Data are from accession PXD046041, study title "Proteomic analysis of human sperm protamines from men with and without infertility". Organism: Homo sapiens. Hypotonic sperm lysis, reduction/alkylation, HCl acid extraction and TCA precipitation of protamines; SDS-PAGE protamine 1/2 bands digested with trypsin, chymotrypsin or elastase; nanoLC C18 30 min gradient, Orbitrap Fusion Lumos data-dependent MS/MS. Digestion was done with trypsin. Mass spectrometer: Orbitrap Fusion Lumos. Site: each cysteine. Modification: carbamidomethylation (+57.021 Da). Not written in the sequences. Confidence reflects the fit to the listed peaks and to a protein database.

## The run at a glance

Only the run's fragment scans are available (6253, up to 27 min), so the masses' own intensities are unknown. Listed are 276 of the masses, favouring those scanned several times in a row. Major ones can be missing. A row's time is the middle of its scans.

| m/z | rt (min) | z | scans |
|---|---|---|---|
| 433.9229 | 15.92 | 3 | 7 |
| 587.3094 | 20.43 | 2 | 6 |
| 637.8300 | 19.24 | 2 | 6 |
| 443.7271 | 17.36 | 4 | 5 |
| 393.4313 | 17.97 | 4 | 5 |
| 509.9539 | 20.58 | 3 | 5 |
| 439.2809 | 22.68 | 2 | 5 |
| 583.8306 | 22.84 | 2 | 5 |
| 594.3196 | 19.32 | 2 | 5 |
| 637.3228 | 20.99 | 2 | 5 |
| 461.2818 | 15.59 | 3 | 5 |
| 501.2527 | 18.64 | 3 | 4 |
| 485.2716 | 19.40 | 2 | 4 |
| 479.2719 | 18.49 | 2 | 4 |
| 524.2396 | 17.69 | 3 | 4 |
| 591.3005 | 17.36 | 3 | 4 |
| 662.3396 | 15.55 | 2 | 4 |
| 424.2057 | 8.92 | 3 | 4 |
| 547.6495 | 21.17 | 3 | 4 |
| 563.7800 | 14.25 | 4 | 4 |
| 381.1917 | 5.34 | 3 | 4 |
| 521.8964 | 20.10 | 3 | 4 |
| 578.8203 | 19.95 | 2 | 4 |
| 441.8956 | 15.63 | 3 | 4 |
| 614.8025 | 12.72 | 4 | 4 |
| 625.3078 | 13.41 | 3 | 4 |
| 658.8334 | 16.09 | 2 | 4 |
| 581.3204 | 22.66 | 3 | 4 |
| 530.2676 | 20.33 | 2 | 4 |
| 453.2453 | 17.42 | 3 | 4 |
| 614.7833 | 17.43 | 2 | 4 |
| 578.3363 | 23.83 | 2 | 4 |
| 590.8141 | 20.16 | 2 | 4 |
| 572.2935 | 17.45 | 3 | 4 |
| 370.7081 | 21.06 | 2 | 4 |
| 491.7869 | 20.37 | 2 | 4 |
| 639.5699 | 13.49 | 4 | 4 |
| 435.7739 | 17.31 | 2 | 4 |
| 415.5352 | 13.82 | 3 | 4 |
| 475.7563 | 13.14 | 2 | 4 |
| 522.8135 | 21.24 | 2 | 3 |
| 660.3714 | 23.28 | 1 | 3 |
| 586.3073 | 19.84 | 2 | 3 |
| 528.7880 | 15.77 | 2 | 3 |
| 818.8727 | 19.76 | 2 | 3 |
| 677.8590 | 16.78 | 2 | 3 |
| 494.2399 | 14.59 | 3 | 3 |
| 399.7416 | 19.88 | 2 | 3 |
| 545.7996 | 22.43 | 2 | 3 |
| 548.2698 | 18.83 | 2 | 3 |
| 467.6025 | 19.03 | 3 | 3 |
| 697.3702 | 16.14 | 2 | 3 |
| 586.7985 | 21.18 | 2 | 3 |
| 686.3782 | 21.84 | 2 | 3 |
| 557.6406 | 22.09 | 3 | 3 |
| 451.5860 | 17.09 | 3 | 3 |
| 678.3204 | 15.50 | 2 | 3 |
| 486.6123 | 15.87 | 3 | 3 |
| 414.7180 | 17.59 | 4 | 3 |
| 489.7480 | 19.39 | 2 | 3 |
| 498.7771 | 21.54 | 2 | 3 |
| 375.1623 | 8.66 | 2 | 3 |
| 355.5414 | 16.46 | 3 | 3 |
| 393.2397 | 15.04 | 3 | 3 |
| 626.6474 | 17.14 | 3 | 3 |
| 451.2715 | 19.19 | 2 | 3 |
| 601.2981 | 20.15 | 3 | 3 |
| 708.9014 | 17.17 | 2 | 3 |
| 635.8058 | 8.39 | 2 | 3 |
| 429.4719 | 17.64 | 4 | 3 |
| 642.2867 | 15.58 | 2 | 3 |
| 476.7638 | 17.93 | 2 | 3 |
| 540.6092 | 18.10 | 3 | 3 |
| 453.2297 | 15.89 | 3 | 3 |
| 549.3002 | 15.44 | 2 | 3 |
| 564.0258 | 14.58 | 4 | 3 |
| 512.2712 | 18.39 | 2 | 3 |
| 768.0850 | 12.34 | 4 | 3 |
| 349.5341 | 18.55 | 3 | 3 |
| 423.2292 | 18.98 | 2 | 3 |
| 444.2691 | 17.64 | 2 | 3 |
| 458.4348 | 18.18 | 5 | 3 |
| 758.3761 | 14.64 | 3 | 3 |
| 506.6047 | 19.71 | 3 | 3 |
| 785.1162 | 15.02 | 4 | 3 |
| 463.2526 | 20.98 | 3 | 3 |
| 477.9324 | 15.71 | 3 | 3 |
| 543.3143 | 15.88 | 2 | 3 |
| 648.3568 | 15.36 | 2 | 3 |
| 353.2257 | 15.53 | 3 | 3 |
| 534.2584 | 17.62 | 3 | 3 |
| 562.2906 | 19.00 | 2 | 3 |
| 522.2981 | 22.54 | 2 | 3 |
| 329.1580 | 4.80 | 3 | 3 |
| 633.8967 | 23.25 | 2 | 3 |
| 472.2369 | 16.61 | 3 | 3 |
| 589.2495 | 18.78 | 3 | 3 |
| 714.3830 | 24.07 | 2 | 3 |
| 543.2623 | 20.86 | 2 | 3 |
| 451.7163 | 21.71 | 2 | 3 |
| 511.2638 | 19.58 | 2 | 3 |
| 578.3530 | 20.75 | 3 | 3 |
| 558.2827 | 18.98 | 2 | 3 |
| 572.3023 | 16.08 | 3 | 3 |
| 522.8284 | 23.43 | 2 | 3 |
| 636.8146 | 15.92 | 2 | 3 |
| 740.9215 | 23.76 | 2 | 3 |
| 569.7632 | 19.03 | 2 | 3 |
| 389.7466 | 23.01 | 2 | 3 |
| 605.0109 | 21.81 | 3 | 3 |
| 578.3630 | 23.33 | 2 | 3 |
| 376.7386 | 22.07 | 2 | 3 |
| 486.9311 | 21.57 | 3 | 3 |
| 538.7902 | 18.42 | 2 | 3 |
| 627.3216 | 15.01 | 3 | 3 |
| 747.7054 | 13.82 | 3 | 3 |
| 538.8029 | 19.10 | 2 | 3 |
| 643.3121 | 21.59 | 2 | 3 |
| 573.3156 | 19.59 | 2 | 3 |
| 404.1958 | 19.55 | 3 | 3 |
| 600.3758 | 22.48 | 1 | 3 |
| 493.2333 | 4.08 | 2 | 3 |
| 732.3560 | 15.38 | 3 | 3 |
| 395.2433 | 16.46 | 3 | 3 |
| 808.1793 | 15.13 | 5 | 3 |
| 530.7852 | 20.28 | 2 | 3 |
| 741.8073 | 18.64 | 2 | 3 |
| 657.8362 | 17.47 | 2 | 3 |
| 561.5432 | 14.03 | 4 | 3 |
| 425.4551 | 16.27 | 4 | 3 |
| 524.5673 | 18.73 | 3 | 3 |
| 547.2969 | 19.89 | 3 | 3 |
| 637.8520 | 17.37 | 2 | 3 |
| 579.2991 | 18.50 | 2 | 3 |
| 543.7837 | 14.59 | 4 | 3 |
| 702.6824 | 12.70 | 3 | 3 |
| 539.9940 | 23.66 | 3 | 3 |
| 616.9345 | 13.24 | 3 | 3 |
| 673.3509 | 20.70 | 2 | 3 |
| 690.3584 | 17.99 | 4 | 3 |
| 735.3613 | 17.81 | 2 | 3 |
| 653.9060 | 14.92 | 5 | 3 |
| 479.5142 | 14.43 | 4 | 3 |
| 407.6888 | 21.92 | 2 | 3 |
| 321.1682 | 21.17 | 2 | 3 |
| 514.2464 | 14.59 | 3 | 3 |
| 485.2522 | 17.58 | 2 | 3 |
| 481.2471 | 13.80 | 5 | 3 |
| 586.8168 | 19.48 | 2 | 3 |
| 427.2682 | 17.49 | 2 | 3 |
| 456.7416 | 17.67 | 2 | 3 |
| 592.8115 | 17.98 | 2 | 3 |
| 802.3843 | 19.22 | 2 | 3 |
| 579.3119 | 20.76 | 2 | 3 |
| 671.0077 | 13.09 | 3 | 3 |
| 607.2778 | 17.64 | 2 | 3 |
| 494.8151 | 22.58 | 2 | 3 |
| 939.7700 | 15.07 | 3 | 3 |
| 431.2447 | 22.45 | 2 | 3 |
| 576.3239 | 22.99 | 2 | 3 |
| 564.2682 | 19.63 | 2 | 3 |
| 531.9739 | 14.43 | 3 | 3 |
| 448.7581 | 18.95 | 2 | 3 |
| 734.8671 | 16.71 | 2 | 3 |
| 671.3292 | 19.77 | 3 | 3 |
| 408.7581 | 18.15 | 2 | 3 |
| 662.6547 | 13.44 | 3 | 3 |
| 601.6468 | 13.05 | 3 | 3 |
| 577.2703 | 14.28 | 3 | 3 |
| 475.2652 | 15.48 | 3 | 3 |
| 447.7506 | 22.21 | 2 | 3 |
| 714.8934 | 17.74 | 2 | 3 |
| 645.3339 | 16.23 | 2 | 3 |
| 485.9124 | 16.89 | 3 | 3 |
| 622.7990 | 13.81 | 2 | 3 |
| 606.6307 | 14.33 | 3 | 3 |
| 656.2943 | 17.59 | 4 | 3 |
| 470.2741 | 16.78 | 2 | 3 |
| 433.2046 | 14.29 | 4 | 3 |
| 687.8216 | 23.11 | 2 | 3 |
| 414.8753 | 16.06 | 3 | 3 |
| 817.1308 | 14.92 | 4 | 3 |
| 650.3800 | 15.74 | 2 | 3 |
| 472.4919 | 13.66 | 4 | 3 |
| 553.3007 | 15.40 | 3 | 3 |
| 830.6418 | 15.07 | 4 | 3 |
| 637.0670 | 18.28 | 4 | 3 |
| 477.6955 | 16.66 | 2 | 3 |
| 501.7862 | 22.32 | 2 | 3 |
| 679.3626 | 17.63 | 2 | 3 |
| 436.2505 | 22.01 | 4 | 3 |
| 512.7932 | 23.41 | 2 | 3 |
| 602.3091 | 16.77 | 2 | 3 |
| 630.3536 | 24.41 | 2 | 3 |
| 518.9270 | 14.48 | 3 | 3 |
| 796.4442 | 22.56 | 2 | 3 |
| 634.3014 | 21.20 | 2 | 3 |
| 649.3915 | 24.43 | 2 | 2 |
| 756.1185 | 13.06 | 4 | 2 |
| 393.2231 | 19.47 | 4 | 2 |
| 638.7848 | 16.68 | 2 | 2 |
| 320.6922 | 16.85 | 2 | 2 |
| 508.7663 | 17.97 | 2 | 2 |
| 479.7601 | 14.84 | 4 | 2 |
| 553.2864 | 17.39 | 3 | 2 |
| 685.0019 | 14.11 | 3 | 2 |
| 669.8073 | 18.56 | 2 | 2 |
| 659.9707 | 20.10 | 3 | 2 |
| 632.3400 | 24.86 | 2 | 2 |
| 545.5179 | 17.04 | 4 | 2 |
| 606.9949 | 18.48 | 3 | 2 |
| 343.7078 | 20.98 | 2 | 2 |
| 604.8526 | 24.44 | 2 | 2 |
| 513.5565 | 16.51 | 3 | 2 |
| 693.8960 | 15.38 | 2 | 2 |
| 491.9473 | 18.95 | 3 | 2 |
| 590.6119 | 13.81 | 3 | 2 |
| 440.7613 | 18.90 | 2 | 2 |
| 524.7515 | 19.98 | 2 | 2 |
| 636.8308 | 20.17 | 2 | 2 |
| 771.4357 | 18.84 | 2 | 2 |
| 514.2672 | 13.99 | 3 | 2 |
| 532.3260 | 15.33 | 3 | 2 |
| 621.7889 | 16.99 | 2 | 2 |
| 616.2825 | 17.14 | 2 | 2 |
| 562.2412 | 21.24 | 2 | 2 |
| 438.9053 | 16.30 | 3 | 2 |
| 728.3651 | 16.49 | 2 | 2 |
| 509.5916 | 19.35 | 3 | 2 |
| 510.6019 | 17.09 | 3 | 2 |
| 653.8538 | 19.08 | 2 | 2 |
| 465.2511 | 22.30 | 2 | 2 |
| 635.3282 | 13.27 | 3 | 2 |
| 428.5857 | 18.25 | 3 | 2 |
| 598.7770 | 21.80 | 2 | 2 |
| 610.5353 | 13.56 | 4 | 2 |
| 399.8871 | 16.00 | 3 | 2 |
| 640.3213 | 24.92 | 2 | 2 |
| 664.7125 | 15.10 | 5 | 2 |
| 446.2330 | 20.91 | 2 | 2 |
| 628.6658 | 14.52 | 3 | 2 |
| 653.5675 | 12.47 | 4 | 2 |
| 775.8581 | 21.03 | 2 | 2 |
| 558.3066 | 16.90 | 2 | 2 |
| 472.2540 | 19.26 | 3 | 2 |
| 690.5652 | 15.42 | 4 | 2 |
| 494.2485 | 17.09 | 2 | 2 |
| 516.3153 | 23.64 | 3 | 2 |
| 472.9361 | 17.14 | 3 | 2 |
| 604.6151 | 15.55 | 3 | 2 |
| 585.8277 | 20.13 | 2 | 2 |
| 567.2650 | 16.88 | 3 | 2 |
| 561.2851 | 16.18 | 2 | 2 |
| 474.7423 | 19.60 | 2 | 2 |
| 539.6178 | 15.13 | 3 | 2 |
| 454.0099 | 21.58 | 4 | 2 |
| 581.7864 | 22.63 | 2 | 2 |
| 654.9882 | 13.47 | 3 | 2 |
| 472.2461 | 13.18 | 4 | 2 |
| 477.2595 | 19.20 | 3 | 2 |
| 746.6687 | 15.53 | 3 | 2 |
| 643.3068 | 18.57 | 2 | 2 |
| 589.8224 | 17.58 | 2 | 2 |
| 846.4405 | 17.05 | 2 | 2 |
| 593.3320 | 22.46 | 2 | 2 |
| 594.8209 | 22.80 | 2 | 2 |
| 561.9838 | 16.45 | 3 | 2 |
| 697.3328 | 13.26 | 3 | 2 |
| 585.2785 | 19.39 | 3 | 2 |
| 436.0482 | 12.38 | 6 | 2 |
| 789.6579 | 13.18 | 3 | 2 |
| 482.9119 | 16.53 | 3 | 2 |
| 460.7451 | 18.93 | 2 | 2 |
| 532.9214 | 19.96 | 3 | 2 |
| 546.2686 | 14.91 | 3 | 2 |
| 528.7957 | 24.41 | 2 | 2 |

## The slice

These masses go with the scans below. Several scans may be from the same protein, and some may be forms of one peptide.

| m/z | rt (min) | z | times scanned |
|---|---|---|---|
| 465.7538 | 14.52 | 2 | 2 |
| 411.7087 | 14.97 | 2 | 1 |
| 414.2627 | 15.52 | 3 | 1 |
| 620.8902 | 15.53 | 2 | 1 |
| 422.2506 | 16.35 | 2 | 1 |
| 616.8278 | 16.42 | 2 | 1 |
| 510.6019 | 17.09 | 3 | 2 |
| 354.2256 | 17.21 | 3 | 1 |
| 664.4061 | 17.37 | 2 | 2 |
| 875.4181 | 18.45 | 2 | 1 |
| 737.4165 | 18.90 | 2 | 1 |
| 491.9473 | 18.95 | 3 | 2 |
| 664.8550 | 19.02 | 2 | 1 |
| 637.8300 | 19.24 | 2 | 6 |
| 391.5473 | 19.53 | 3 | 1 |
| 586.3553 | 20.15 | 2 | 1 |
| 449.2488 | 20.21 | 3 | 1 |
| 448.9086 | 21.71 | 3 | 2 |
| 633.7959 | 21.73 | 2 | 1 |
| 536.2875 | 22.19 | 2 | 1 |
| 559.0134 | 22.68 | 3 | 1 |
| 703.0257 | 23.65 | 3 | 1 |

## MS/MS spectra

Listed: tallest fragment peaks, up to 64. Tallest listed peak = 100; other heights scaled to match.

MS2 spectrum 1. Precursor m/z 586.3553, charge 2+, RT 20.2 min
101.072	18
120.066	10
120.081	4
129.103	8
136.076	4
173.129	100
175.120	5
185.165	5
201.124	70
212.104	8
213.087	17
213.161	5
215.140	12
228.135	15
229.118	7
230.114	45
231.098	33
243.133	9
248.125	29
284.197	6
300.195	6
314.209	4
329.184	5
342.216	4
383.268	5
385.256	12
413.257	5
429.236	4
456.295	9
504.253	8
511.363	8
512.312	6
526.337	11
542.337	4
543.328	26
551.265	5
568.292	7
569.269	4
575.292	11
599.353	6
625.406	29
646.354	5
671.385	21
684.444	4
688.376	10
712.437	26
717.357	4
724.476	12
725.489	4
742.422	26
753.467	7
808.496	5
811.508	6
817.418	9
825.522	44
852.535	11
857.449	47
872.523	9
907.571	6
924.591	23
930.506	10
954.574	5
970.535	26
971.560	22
Top hit: SLVNKGILVQT
How sure: 99%
Ions assigned: 120.066 y(1); 248.125 y(2); 872.523 y(8); 201.124 b(2); 300.195 b(3); 542.337 b(5); 599.353 b(6); 712.437 b(7); 825.522 b(8); 924.591 b(9); 230.114 y(2)-H2O; 231.098 y(2)-NH3; 329.184 y(3)-H2O; 954.574 y(9)-NH3; 808.496 b(8)-NH3; 907.571 b(9)-NH3; 173.129 a(2); 684.444 a(7); 185.165 internal LV-CO; 213.161 internal LV; 228.135 internal VQ; 284.197 internal GIL; 342.216 internal VNK; 383.268 internal GILV; 101.072 Imm-Q

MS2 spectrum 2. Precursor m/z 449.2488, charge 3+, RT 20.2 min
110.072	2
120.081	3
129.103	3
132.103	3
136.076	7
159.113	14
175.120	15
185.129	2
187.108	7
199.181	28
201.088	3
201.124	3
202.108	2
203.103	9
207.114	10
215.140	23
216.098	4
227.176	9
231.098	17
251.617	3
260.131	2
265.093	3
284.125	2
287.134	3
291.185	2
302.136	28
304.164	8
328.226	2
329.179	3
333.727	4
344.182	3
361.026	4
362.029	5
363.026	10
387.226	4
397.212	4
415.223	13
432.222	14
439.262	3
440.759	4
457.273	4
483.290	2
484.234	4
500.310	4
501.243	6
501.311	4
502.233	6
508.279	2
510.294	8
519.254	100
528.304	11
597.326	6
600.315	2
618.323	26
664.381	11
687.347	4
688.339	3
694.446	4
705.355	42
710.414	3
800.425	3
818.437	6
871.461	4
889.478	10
Top hit: LITEALSVSQER
How sure: 99%
Ions assigned: 175.120 y(1); 304.164 y(2); 432.222 y(3); 519.254 y(4); 260.131 y(4)++; 618.323 y(5); 705.355 y(6); 818.437 y(7); 889.478 y(8); 227.176 b(2); 328.226 b(3); 528.304 b(5); 287.134 y(2)-NH3; 501.243 y(4)-H2O; 251.617 y(4)-NH3++; 600.315 y(5)-H2O; 687.347 y(6)-H2O; 800.425 y(7)-H2O; 871.461 y(8)-H2O; 439.262 b(4)-H2O; 510.294 b(5)-H2O; 710.414 b(7)-H2O; 199.181 a(2); 500.310 a(5); 159.113 internal SV-CO; 185.129 internal AL; 187.108 internal SV; 201.088 internal EA; 201.124 internal LS; 203.103 internal TE-CO; 215.140 internal IT; 216.098 internal SQ; 231.098 internal TE; 284.125 internal TEA-H2O; 302.136 internal TEA; 344.182 internal ITE; 387.226 internal LSVS; 415.223 internal ITEA

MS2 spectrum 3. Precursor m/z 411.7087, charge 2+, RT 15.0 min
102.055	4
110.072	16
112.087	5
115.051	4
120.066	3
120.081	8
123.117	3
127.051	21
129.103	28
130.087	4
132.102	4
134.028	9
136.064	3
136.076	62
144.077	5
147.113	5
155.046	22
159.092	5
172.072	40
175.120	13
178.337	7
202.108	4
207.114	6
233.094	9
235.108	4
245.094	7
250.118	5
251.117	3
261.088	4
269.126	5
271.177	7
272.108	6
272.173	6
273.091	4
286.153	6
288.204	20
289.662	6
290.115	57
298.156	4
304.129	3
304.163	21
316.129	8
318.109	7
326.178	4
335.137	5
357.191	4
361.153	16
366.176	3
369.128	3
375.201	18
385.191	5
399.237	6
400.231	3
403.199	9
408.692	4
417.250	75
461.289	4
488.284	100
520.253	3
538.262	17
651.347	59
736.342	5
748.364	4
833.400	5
Top hit: GNYAERI
How sure: 98%
Ions assigned: 132.102 y(1); 288.204 y(2); 417.250 y(3); 488.284 y(4); 651.347 y(5); 326.178 y(5)++; 172.072 b(2); 335.137 b(3); 271.177 y(2)-NH3; 399.237 y(3)-H2O; 748.364 y(6)-NH3; 155.046 b(2)-NH3; 318.109 b(3)-NH3; 144.077 a(2); 403.199 p-NH3++; 207.114 internal YA-CO; 235.108 internal YA; 286.153 internal ER; 357.191 internal AER; 520.253 internal YAER; 102.055 Imm-E; 112.087 Imm-R-NH3; 136.076 Imm-Y

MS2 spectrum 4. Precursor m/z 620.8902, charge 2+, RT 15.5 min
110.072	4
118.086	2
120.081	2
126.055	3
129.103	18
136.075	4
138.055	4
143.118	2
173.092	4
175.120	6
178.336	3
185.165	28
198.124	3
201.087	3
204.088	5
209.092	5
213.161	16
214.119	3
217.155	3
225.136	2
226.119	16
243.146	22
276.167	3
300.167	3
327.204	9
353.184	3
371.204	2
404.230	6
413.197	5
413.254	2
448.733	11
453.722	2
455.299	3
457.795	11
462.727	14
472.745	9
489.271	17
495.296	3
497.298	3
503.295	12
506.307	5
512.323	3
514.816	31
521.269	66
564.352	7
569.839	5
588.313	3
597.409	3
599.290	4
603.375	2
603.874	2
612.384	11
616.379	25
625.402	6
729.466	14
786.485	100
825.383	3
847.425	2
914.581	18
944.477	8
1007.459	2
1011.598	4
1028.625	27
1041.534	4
Top hit: LVNKGILVQTR
How sure: 99%
Ions assigned: 175.120 y(1); 276.167 y(2); 404.230 y(3); 503.295 y(4); 616.379 y(5); 729.466 y(6); 786.485 y(7); 914.581 y(8); 457.795 y(8)++; 1028.625 y(9); 514.816 y(9)++; 564.352 y(10)++; 213.161 b(2); 327.204 b(3); 455.299 b(4); 512.323 b(5); 625.402 b(6); 1011.598 y(9)-NH3; 506.307 y(9)-NH3++; 495.296 b(5)-NH3; 185.165 a(2); 597.409 a(6); 612.384 p-NH3++; 214.119 internal VN; 243.146 internal NK; 300.167 internal NKG; 413.254 internal NKGI

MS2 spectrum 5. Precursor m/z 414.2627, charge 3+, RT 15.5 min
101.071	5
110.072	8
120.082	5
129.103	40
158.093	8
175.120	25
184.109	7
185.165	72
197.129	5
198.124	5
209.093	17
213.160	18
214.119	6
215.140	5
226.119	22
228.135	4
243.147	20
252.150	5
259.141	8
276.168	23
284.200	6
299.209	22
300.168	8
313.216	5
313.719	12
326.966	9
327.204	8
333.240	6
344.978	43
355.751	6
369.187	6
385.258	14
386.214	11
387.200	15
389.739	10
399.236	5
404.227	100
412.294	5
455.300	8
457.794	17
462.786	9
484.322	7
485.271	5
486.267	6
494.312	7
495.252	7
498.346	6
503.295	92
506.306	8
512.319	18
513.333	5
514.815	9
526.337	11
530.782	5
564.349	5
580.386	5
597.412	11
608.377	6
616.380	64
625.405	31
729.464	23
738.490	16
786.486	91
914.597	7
Same neutral mass as scan 4, in a different charge state and at about the same time. Shared peaks include that scan's y(3), y(4), y(5), y(6), y(7), y(8)++, y(9)++ and y(10)++.
Top hit: LVNKGILVQTR
How sure: 99%
Ions assigned: 175.120 y(1); 276.168 y(2); 404.227 y(3); 503.295 y(4); 252.150 y(4)++; 616.380 y(5); 729.464 y(6); 786.486 y(7); 457.794 y(8)++; 514.815 y(9)++; 564.349 y(10)++; 213.160 b(2); 327.204 b(3); 455.300 b(4); 512.319 b(5); 625.405 b(6); 738.490 b(7); 158.093 y(1)-NH3; 259.141 y(2)-NH3; 386.214 y(3)-H2O; 387.200 y(3)-NH3; 486.267 y(4)-NH3; 243.147 y(4)-H2O++; 506.306 y(9)-NH3++; 494.312 b(5)-H2O; 608.377 b(6)-NH3; 185.165 a(2); 299.209 a(3); 484.322 a(5); 597.412 a(6); 214.119 internal VN; 228.135 internal VQ; 284.200 internal GIL; 300.168 internal NKG; 399.236 internal VNKG; 412.294 internal KGIL; 101.071 Imm-Q

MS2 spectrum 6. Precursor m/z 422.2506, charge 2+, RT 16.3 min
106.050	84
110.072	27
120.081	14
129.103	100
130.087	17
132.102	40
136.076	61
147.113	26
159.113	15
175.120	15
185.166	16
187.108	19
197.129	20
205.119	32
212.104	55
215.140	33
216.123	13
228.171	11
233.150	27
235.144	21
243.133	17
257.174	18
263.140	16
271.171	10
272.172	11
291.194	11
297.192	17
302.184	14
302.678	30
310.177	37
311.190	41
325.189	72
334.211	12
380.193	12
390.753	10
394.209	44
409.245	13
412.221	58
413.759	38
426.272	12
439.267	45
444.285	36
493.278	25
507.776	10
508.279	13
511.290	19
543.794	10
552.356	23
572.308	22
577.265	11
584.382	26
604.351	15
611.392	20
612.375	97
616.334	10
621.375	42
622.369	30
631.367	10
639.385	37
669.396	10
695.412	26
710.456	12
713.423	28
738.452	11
Top hit: KVPNLSVS
How sure: 98%
Ions assigned: 106.050 y(1); 205.119 y(2); 616.334 y(6); 228.171 b(2); 439.267 b(4); 552.356 b(5); 639.385 b(6); 738.452 b(7); 187.108 y(2)-H2O; 621.375 b(6)-H2O; 311.190 b(6)-H2O++; 611.392 a(6); 710.456 a(7); 325.189 internal PNL; 412.221 internal PNLS; 511.290 internal PNLSV

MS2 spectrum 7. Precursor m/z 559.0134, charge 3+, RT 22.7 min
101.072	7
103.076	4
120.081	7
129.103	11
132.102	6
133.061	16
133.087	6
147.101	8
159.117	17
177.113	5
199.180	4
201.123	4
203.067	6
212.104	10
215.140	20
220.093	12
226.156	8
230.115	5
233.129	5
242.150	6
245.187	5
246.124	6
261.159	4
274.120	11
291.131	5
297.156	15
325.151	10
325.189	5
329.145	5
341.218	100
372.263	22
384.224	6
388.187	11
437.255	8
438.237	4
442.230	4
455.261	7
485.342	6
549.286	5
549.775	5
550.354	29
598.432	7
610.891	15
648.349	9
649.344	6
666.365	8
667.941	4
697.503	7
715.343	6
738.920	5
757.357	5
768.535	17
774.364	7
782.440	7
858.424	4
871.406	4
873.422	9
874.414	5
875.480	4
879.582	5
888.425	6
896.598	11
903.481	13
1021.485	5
Top hit: QGGVLPNIQAVLLPKK
How sure: 99%
Ions assigned: 372.263 y(3); 485.342 y(4); 598.432 y(5); 697.503 y(6); 768.535 y(7); 896.598 y(8); 610.891 y(11)++; 455.261 b(5); 666.365 b(7); 129.103 y(1)-H2O; 879.582 y(8)-NH3; 325.151 b(4)-NH3; 437.255 b(5)-H2O; 438.237 b(5)-NH3; 648.349 b(7)-H2O; 649.344 b(7)-NH3; 101.072 a(1); 325.189 internal LPN

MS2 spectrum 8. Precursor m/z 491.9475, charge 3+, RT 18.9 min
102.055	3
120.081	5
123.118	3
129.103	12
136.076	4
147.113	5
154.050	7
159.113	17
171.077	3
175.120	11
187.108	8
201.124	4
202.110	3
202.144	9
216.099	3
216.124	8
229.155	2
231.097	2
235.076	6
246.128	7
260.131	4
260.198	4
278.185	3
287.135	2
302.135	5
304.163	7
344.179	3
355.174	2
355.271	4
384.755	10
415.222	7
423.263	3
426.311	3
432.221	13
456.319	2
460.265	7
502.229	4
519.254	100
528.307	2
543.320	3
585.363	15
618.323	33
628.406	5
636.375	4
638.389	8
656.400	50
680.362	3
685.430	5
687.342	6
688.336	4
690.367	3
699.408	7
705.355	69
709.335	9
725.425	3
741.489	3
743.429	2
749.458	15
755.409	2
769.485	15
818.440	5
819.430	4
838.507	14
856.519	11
Compared with scan 2, this peptide measures about 128.10 Da heavier. Recurring here: that scan's y(1), y(2), y(3), y(4), y(4)++, y(5), y(6) and y(7). Moved by the same mass: that scan's b(2) to 355.271 (b(3) here), b(3) to 456.319 (b(4) here), b(5) to 656.400 (b(6) here).
Top hit: KLITEALSVSQER
How sure: 99%
Ions assigned: 175.120 y(1); 304.163 y(2); 432.221 y(3); 519.254 y(4); 260.131 y(4)++; 618.323 y(5); 705.355 y(6); 818.440 y(7); 355.271 b(3); 456.319 b(4); 585.363 b(5); 656.400 b(6); 769.485 b(7); 856.519 b(8); 287.135 y(2)-NH3; 502.229 y(4)-NH3; 687.342 y(6)-H2O; 344.179 y(6)-H2O++; 638.389 b(6)-H2O; 838.507 b(8)-H2O; 628.406 a(6); 741.489 a(7); 159.113 internal SV-CO; 187.108 internal SV; 201.124 internal LS; 216.099 internal SQ; 231.097 internal TE; 302.135 internal TEA; 415.222 internal ITEA; 102.055 Imm-E

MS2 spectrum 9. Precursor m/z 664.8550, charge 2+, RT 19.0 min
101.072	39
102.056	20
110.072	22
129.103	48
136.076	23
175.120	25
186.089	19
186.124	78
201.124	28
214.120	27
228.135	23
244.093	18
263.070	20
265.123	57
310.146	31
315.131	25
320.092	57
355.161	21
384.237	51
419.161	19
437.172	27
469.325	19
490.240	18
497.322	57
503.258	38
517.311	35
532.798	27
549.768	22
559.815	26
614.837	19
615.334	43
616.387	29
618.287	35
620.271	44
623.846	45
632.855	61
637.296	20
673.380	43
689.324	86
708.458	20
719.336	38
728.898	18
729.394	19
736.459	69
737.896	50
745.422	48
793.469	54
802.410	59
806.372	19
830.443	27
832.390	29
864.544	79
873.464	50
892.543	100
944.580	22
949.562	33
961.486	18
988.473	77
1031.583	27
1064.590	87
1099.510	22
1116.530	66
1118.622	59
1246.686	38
Top hit: LNRLPAAGVGDM[+15.9949]V
How sure: 99%
Ions assigned: 265.123 y(2); 437.172 y(4); 832.390 y(9); 228.135 b(2); 384.237 b(3); 497.322 b(4); 793.469 b(8); 892.543 b(9); 949.562 b(10); 1064.590 b(11); 532.798 b(11)++; 201.124 y(2)-CH4SO; 419.161 y(4)-H2O; 469.325 a(4); 864.544 a(9); 632.855 p-CH4SO++; 214.120 internal GVG; 320.092 internal GDM[+15.9949]

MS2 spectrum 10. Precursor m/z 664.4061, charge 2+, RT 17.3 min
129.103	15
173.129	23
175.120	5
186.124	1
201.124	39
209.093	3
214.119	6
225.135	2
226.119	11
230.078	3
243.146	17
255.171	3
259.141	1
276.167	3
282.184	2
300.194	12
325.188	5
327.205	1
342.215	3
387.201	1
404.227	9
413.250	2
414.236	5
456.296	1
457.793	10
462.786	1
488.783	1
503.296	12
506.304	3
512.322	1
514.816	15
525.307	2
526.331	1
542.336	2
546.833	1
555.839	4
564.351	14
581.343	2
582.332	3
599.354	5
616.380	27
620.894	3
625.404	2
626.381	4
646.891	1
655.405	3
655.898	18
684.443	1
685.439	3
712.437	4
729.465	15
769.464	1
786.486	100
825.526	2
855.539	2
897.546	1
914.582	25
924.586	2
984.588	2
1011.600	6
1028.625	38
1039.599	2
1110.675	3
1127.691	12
Compared with scan 5, this peptide measures about 87.03 Da heavier. Recurring here: that scan's y(3), y(4), y(5), y(6), y(7), y(8)++, y(9)++ and y(10)++. Moved by the same mass: scan 5's b(2) to 300.194 (b(3) here), b(3) to 414.236 (b(4) here), b(4) to 542.336 (b(5) here), b(5) to 599.354 (b(6) here), b(6) to 712.437 (b(7) here).
Top hit: SLVNKGILVQTR
How sure: 99%
Ions assigned: 175.120 y(1); 276.167 y(2); 404.227 y(3); 503.296 y(4); 616.380 y(5); 729.465 y(6); 786.486 y(7); 914.582 y(8); 457.793 y(8)++; 1028.625 y(9); 514.816 y(9)++; 1127.691 y(10); 564.351 y(10)++; 620.894 y(11)++; 201.124 b(2); 300.194 b(3); 414.236 b(4); 542.336 b(5); 599.354 b(6); 712.437 b(7); 825.526 b(8); 924.586 b(9); 259.141 y(2)-NH3; 387.201 y(3)-NH3; 769.464 y(7)-NH3; 1011.600 y(9)-NH3; 506.304 y(9)-NH3++; 1110.675 y(10)-NH3; 555.839 y(10)-NH3++; 282.184 b(3)-H2O; 525.307 b(5)-NH3; 581.343 b(6)-H2O; 582.332 b(6)-NH3; 173.129 a(2); 684.443 a(7); 655.405 p-H2O++; 655.898 p-NH3++; 186.124 internal KG; 214.119 internal VN; 243.146 internal NK; 327.205 internal LVN; 342.215 internal VNK; 413.250 internal NKGI

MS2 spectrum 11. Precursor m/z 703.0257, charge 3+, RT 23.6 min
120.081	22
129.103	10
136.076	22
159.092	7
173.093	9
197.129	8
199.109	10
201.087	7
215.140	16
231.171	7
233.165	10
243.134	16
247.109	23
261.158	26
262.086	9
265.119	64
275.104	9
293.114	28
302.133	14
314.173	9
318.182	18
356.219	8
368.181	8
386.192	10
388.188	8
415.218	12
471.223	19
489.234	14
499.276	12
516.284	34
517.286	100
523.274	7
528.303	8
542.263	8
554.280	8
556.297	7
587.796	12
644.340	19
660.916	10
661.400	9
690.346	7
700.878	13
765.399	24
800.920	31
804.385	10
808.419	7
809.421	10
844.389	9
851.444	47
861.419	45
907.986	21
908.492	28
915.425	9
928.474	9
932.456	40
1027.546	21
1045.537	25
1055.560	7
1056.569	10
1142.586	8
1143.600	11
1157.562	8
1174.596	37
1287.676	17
Top hit: EYLTAEILELAGNASRDNK
How sure: 99%
Ions assigned: 261.158 y(2); 690.346 y(6); 804.385 y(7); 861.419 y(8); 932.456 y(9); 1045.537 y(10); 523.274 y(10)++; 1174.596 y(11); 587.796 y(11)++; 1287.676 y(12); 644.340 y(12)++; 700.878 y(13)++; 765.399 y(14)++; 800.920 y(15)++; 851.444 y(16)++; 907.986 y(17)++; 293.114 b(2); 129.103 y(1)-H2O; 844.389 y(8)-NH3; 915.425 y(9)-NH3; 1027.546 y(10)-H2O; 1157.562 y(11)-NH3; 275.104 b(2)-H2O; 388.188 b(3)-H2O; 489.234 b(4)-H2O; 265.119 a(2); 173.093 internal TA; 197.129 internal LT-H2O; 201.087 internal AE; 215.140 internal LT; 243.134 internal EI; 302.133 internal TAE; 314.173 internal AEI; 356.219 internal EIL; 415.218 internal LTAE; 136.076 Imm-Y; 908.492 y(17)++ 13C

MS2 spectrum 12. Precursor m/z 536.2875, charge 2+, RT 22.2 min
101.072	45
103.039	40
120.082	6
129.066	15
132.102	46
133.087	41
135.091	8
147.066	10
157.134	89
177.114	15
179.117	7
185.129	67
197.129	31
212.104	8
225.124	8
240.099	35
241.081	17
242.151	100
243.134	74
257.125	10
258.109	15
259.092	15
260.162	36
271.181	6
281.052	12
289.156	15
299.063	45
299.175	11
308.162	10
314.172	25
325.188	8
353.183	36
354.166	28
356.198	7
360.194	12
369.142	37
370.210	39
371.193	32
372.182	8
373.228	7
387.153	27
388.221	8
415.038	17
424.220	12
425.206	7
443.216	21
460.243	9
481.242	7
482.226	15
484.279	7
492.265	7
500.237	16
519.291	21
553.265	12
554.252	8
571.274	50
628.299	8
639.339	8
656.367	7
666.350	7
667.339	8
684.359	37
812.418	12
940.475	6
Top hit: QELIQAEIQ
How sure: 98%
Ions assigned: 260.162 y(2); 460.243 y(4); 258.109 b(2); 371.193 b(3); 484.279 b(4); 812.418 b(7); 129.066 y(1)-H2O; 242.151 y(2)-H2O; 243.134 y(2)-NH3; 372.182 y(3)-NH3; 443.216 y(4)-NH3; 571.274 y(5)-NH3; 684.359 y(6)-NH3; 240.099 b(2)-H2O; 241.081 b(2)-NH3; 353.183 b(3)-H2O; 354.166 b(3)-NH3; 666.350 b(6)-NH3; 101.072 a(1); 314.172 internal AEI

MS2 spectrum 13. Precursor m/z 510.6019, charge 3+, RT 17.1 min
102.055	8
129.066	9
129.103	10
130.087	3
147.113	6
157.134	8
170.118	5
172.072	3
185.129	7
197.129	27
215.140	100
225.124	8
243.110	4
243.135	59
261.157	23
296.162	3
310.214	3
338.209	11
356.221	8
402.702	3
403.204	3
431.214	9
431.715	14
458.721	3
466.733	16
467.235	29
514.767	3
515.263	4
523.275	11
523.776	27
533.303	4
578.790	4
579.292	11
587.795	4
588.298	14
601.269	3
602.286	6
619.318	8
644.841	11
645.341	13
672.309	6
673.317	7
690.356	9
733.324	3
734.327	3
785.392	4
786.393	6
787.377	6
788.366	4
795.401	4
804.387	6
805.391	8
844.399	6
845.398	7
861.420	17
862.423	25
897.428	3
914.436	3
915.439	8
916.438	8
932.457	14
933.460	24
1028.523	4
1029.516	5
Compared with scan 11, this peptide measures about 577.27 Da lighter. The peaks in common include scan 11's y(2), y(6), y(8), y(9), y(10)++ and y(11)++.
Top hit: EILELAGNASRDNK
How sure: 99%
Ions assigned: 147.113 y(1); 261.157 y(2); 619.318 y(5); 690.356 y(6); 402.702 y(7)++; 861.420 y(8); 431.214 y(8)++; 932.457 y(9); 466.733 y(9)++; 523.275 y(10)++; 587.795 y(11)++; 243.135 b(2); 356.221 b(3); 129.103 y(1)-H2O; 130.087 y(1)-NH3; 515.263 y(4)-NH3; 602.286 y(5)-NH3; 786.393 y(7)-H2O; 787.377 y(7)-NH3; 844.399 y(8)-NH3; 915.439 y(9)-NH3; 1028.523 y(10)-NH3; 514.767 y(10)-NH3++; 578.790 y(11)-H2O++; 225.124 b(2)-H2O; 338.209 b(3)-H2O; 102.055 a(1); 215.140 a(2); 129.066 internal AG; 157.134 internal LA-CO; 172.072 internal GN; 185.129 internal LA; 243.110 internal AGN; 916.438 y(9)-NH3 13C

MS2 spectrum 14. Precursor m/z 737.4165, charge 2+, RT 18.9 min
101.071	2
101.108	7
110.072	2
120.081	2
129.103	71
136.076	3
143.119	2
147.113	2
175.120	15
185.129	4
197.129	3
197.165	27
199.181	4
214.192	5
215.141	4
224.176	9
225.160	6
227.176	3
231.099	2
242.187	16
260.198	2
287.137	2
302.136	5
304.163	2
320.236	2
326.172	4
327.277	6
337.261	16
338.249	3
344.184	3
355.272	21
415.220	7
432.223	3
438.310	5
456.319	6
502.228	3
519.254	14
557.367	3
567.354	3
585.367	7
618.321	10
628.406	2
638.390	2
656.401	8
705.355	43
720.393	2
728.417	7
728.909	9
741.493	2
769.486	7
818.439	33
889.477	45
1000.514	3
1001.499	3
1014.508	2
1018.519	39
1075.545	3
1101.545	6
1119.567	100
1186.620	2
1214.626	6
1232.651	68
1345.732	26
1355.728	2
The same neutral mass as scan 8, at another charge and at about the same time. Shared peaks include that scan's b(7), y(1), y(2), y(3), y(4), y(5), y(6) and y(7).
Top hit: KLITEALSVSQER
How sure: 99%
Ions assigned: 175.120 y(1); 304.163 y(2); 432.223 y(3); 519.254 y(4); 618.321 y(5); 705.355 y(6); 818.439 y(7); 889.477 y(8); 1018.519 y(9); 1119.567 y(10); 1232.651 y(11); 1345.732 y(12); 242.187 b(2); 355.272 b(3); 456.319 b(4); 585.367 b(5); 656.401 b(6); 769.486 b(7); 287.137 y(2)-NH3; 502.228 y(4)-NH3; 1000.514 y(9)-H2O; 1001.499 y(9)-NH3; 224.176 b(2)-H2O; 225.160 b(2)-NH3; 337.261 b(3)-H2O; 338.249 b(3)-NH3; 438.310 b(4)-H2O; 567.354 b(5)-H2O; 638.390 b(6)-H2O; 101.108 a(1); 214.192 a(2); 327.277 a(3); 557.367 a(5); 628.406 a(6); 741.493 a(7); 728.417 p-H2O++; 728.909 p-NH3++; 185.129 internal AL; 197.129 internal IT-H2O; 199.181 internal LI-CO; 215.141 internal IT; 227.176 internal LI; 231.099 internal TE; 302.136 internal TEA; 326.172 internal ITE-H2O; 344.184 internal ITE; 415.220 internal ITEA; 101.071 Imm-Q

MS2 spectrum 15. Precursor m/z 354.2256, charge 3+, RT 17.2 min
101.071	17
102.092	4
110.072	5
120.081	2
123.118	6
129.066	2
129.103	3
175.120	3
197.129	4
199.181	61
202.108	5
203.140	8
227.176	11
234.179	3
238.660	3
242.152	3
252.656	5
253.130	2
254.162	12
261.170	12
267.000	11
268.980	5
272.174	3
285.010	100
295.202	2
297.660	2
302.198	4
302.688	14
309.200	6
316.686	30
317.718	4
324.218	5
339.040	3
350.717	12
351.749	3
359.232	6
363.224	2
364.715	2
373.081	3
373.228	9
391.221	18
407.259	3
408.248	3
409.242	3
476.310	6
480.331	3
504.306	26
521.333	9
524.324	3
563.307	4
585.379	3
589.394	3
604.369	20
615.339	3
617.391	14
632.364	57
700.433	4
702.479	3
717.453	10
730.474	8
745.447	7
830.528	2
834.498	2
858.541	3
Top hit: IIPRHLQLA
How sure: 45%
Lower-ranked matches: other 55%
Ions assigned: 203.140 y(2); 834.498 y(7); 227.176 b(2); 480.331 b(4); 617.391 b(5); 309.200 b(5)++; 730.474 b(6); 858.541 b(7); 409.242 y(7)-NH3++; 199.181 a(2); 589.394 a(5); 702.479 a(6); 391.221 internal PRH; 504.306 internal IPRH; 632.364 internal PRHLQ; 745.447 internal PRHLQL; 101.071 Imm-Q; 110.072 Imm-H

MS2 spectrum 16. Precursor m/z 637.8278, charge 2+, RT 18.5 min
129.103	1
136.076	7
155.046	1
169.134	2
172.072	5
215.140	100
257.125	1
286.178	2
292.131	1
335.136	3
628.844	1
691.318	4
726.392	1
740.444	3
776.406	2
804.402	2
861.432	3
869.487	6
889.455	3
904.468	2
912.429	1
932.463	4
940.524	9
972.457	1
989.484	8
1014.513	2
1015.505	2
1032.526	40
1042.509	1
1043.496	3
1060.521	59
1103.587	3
Compared with scan 3, the neutral mass is about 452.24 Da heavier. The peaks in common include scan 3's b(2) and b(3). Shifted by that mass: that scan's y(2) to 740.444 (y(8) here), y(3) to 869.487 (y(9) here), y(4) to 940.524 (y(10) here), y(5) to 1103.587 (y(11) here).
Top hit: GNYAERIGAGAPV
How sure: 99%
Ions assigned: 215.140 y(2); 286.178 y(3); 740.444 y(8); 869.487 y(9); 940.524 y(10); 1103.587 y(11); 172.072 b(2); 335.136 b(3); 691.318 b(6); 804.402 b(7); 861.432 b(8); 932.463 b(9); 989.484 b(10); 1060.521 b(11); 155.046 b(2)-NH3; 972.457 b(10)-NH3; 1042.509 b(11)-H2O; 1043.496 b(11)-NH3; 776.406 a(7); 904.468 a(9); 1032.526 a(11); 257.125 internal GAGA; 136.076 Imm-Y

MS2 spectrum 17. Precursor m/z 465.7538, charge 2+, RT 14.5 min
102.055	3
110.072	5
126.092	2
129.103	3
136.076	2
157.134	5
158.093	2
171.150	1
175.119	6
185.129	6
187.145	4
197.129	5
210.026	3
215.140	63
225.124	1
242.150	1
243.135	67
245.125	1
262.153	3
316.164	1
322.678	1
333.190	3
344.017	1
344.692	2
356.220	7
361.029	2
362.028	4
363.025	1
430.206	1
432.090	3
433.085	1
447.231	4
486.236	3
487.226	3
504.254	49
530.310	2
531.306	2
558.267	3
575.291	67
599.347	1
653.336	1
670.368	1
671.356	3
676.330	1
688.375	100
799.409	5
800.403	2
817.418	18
Top hit: LELAGNASR
How sure: 99%
Ions assigned: 175.119 y(1); 262.153 y(2); 333.190 y(3); 447.231 y(4); 504.254 y(5); 575.291 y(6); 688.375 y(7); 344.692 y(7)++; 817.418 y(8); 243.135 b(2); 356.220 b(3); 158.093 y(1)-NH3; 245.125 y(2)-NH3; 316.164 y(3)-NH3; 430.206 y(4)-NH3; 487.226 y(5)-NH3; 558.267 y(6)-NH3; 670.368 y(7)-H2O; 799.409 y(8)-H2O; 225.124 b(2)-H2O; 215.140 a(2); 157.134 internal LA-CO; 185.129 internal LA; 242.150 internal LAG; 102.055 Imm-E

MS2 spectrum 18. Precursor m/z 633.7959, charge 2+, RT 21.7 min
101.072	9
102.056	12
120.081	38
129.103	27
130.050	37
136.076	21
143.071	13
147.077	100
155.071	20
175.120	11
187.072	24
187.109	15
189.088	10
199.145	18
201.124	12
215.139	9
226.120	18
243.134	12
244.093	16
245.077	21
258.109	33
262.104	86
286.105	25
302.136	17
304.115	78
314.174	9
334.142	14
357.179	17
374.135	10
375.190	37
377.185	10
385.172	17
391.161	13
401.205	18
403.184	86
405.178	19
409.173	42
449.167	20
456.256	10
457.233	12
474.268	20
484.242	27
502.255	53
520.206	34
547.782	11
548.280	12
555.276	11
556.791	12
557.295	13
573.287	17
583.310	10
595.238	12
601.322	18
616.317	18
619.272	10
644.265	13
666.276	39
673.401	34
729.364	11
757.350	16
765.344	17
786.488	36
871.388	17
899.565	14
Top hit: TSDVVVAGEFDQ
How sure: 99%
Ions assigned: 147.077 y(1); 262.104 y(2); 409.173 y(3); 595.238 y(5); 666.276 y(6); 765.344 y(7); 189.088 b(2); 304.115 b(3); 403.184 b(4); 502.255 b(5); 601.322 b(6); 130.050 y(1)-NH3; 244.093 y(2)-H2O; 245.077 y(2)-NH3; 391.161 y(3)-H2O; 520.206 y(4)-H2O; 286.105 b(3)-H2O; 385.172 b(4)-H2O; 484.242 b(5)-H2O; 583.310 b(6)-H2O; 375.190 a(4); 187.072 internal GE; 199.145 internal VV; 258.109 internal AGE; 302.136 internal SDV; 314.174 internal DVV; 334.142 internal GEF; 357.179 internal VAGE; 401.205 internal SDVV; 405.178 internal AGEF; 449.167 internal GEFD; 101.072 Imm-Q; 102.056 Imm-E; 120.081 Imm-F

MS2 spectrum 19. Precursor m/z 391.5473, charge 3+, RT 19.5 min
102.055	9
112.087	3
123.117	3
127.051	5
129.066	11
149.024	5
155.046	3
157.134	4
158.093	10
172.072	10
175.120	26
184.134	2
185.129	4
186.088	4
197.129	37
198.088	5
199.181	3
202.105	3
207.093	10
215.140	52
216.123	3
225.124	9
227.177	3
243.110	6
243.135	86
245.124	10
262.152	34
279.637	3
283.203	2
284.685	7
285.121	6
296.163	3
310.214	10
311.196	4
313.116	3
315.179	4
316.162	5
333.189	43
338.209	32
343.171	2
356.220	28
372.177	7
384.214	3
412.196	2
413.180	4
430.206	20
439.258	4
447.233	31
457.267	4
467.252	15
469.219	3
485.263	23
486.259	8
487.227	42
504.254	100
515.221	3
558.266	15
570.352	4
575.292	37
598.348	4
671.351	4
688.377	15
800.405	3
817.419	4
Compared with scan 17, the neutral mass is about 242.13 Da heavier. The peaks in common include that scan's y(1), y(2), y(3), y(4), y(5), y(6), y(7) and y(8). Shifted by that mass: scan 17's b(2) to 485.263 (b(4) here), b(3) to 598.348 (b(5) here).
Top hit: EILELAGNASR
How sure: 99%
Ions assigned: 175.120 y(1); 262.152 y(2); 333.189 y(3); 447.233 y(4); 504.254 y(5); 575.292 y(6); 688.377 y(7); 817.419 y(8); 243.135 b(2); 356.220 b(3); 485.263 b(4); 598.348 b(5); 158.093 y(1)-NH3; 245.124 y(2)-NH3; 315.179 y(3)-H2O; 316.162 y(3)-NH3; 430.206 y(4)-NH3; 487.227 y(5)-NH3; 558.266 y(6)-NH3; 279.637 y(6)-NH3++; 671.351 y(7)-NH3; 225.124 b(2)-H2O; 338.209 b(3)-H2O; 467.252 b(4)-H2O; 102.055 a(1); 215.140 a(2); 457.267 a(4); 570.352 a(5); 129.066 internal AG; 157.134 internal LA-CO; 172.072 internal GN; 185.129 internal LA; 186.088 internal NA; 199.181 internal IL-CO; 227.177 internal IL; 243.110 internal AGN; 112.087 Imm-R-NH3

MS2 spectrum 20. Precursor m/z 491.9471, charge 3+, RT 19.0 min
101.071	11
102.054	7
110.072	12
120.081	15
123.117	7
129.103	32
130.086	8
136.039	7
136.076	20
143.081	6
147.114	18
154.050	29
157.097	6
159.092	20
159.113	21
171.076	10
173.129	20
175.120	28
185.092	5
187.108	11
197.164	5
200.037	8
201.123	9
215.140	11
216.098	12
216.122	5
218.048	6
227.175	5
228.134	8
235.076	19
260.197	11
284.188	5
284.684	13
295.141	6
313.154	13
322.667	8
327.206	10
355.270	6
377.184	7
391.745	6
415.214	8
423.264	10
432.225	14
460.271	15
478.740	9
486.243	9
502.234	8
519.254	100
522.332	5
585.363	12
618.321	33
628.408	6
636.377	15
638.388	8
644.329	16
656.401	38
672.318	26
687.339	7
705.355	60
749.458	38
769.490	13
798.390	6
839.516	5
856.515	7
Same neutral mass as scan 14, in a different charge state and at about the same time. Shared peaks include that scan's b(5), b(6), b(7), y(1), y(3), y(4), y(5) and y(6).
Top hit: KLITEALSVSQER
How sure: 99%
Ions assigned: 175.120 y(1); 432.225 y(3); 519.254 y(4); 618.321 y(5); 705.355 y(6); 355.270 b(3); 585.363 b(5); 656.401 b(6); 769.490 b(7); 856.515 b(8); 502.234 y(4)-NH3; 687.339 y(6)-H2O; 638.388 b(6)-H2O; 628.408 a(6); 101.071 Imm-Q; 102.054 Imm-E

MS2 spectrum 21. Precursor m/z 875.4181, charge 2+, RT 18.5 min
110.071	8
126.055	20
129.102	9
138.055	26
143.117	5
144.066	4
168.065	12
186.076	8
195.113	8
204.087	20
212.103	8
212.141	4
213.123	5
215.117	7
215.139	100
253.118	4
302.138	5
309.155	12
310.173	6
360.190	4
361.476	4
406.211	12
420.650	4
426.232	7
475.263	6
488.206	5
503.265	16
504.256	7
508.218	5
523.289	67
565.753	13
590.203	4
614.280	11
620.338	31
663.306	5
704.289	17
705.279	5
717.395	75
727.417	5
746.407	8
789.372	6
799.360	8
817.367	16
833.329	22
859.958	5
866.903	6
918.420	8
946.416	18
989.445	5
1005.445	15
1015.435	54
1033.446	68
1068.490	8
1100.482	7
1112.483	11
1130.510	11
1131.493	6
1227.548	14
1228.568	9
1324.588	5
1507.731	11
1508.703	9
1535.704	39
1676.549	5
Top hit: TDSREDEISPPPPNPV
How sure: 99%
Ions assigned: 215.139 y(2); 426.232 y(4); 523.289 y(5); 620.338 y(6); 717.395 y(7); 704.289 b(6); 833.329 b(7); 946.416 b(8); 1033.446 b(9); 1130.510 b(10); 565.753 b(10)++; 1227.548 b(11); 614.280 b(11)++; 1535.704 b(14); 1015.435 b(9)-H2O; 508.218 b(9)-H2O++; 1112.483 b(10)-H2O; 918.420 a(8); 1005.445 a(9); 866.903 p-NH3++; 195.113 internal PP; 212.103 internal PN; 309.155 internal PPN; 406.211 internal PPPN; 503.265 internal PPPPN

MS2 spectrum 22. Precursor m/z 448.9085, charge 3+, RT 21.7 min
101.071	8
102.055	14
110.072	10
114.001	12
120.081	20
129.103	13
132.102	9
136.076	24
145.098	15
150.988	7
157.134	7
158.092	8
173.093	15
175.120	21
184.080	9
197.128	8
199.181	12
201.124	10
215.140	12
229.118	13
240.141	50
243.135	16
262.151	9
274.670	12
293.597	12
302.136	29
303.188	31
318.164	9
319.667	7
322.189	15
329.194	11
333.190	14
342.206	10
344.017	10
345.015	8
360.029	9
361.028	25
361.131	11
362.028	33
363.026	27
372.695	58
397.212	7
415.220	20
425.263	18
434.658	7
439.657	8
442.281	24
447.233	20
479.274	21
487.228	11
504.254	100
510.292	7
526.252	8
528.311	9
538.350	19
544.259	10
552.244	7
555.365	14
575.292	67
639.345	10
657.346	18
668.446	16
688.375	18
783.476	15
Relative to scan 19, this peptide measures about 172.08 Da heavier. The peaks in common include that scan's y(1), y(2), y(3), y(4), y(5), y(6) and y(7). Shifted by that mass: scan 19's b(2) to 415.220 (b(4) here), b(4) to 657.346 (b(6) here).
Top hit: TAEILELAGNASR
How sure: 99%
Ions assigned: 175.120 y(1); 262.151 y(2); 333.190 y(3); 447.233 y(4); 504.254 y(5); 575.292 y(6); 688.375 y(7); 173.093 b(2); 302.136 b(3); 415.220 b(4); 657.346 b(6); 158.092 y(1)-NH3; 487.228 y(5)-NH3; 397.212 b(4)-H2O; 510.292 b(5)-H2O; 145.098 a(2); 102.055 Imm-E

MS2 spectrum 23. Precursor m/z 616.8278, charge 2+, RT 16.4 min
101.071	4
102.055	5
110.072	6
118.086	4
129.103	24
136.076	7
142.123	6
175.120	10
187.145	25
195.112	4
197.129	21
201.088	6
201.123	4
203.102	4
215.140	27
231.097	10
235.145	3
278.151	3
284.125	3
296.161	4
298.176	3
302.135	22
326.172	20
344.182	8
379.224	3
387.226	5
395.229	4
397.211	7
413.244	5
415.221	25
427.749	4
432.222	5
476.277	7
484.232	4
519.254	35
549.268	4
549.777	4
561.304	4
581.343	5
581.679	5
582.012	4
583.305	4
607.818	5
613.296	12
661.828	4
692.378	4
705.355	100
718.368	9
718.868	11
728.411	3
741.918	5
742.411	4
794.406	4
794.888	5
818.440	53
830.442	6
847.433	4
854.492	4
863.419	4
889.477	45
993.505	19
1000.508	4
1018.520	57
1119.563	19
Compared with scan 2, this peptide measures about 113.08 Da lighter. The peaks in common include that scan's y(1), y(3), y(4), y(6), y(7) and y(8). Shifted by that mass: that scan's b(3) to 215.140 (b(2) here), b(5) to 415.221 (b(4) here).
Top hit: ITEALSVSQER
How sure: 99%
Ions assigned: 175.120 y(1); 432.222 y(3); 519.254 y(4); 705.355 y(6); 818.440 y(7); 889.477 y(8); 1018.520 y(9); 1119.563 y(10); 215.140 b(2); 344.182 b(3); 415.221 b(4); 1000.508 y(9)-H2O; 197.129 b(2)-H2O; 326.172 b(3)-H2O; 397.211 b(4)-H2O; 187.145 a(2); 387.226 a(4); 607.818 p-H2O++; 201.088 internal EA; 201.123 internal LS; 203.102 internal TE-CO; 231.097 internal TE; 284.125 internal TEA-H2O; 302.135 internal TEA; 101.071 Imm-Q; 102.055 Imm-E

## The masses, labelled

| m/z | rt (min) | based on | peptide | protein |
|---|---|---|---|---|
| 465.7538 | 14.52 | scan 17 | LELAGNASR | H2AC1 |
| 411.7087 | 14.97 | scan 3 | GNYAERI | H2AC1 |
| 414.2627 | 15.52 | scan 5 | LVNKGILVQTR | H1-6 |
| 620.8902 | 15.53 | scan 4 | LVNKGILVQTR | H1-6 |
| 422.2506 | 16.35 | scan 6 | KVPNLSVS | H1-6 |
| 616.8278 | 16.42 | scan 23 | ITEALSVSQER | H1-6 |
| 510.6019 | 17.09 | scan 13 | EILELAGNASRDNK | H2AC1 |
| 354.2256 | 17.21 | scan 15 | IIPRHLQLA (only a guess) | H2AC1 (or a close relative), if the peptide is right |
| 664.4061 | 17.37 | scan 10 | SLVNKGILVQTR | H1-6 |
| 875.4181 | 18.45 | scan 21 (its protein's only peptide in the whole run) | TDSREDEISPPPPNPV | PRKAR1A (rests on one peptide) |
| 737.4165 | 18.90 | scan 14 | KLITEALSVSQER | H1-6 |
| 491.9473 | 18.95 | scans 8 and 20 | KLITEALSVSQER | H1-6 |
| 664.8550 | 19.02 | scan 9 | LNRLPAAGVGDM[+15.9949]V | RPL23 |
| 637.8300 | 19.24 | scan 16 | GNYAERIGAGAPV | H2AC1 |
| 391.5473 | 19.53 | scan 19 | EILELAGNASR | H2AC1 |
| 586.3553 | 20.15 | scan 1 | SLVNKGILVQT | H1-6 |
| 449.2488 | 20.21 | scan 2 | LITEALSVSQER | H1-6 |
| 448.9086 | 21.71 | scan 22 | TAEILELAGNASR | H2AC1 |
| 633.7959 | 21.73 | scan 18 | TSDVVVAGEFDQ | Chymotrypsinogen A (P00766) of Bos taurus (or a close relative), a contaminant |
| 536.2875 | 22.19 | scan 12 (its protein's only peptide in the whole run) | QELIQAEIQ | AIMP1 (rests on one peptide) |
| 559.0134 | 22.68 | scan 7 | QGGVLPNIQAVLLPKK | H2AC1 (or a close relative) |
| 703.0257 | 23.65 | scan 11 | EYLTAEILELAGNASRDNK | H2AC1 |

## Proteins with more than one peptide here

- Scans 1, 2, 4, 5, 6, 8, 10, 14, 20 and 23: 7 peptides of Histone H1t (H1-6, P22492). These scans cover residues 38-58 and 90-101 of its 207 residues.
- Scans 3, 7, 11, 13, 16, 17, 19 and 22: 8 peptides of Histone H2A type 1-A (H2AC1, Q96QV6). These scans cover residues 38-50, 57-75 and 105-120 of its 131 residues. 1 of the peptides could also come from a close relative. Scan 15 may belong here too.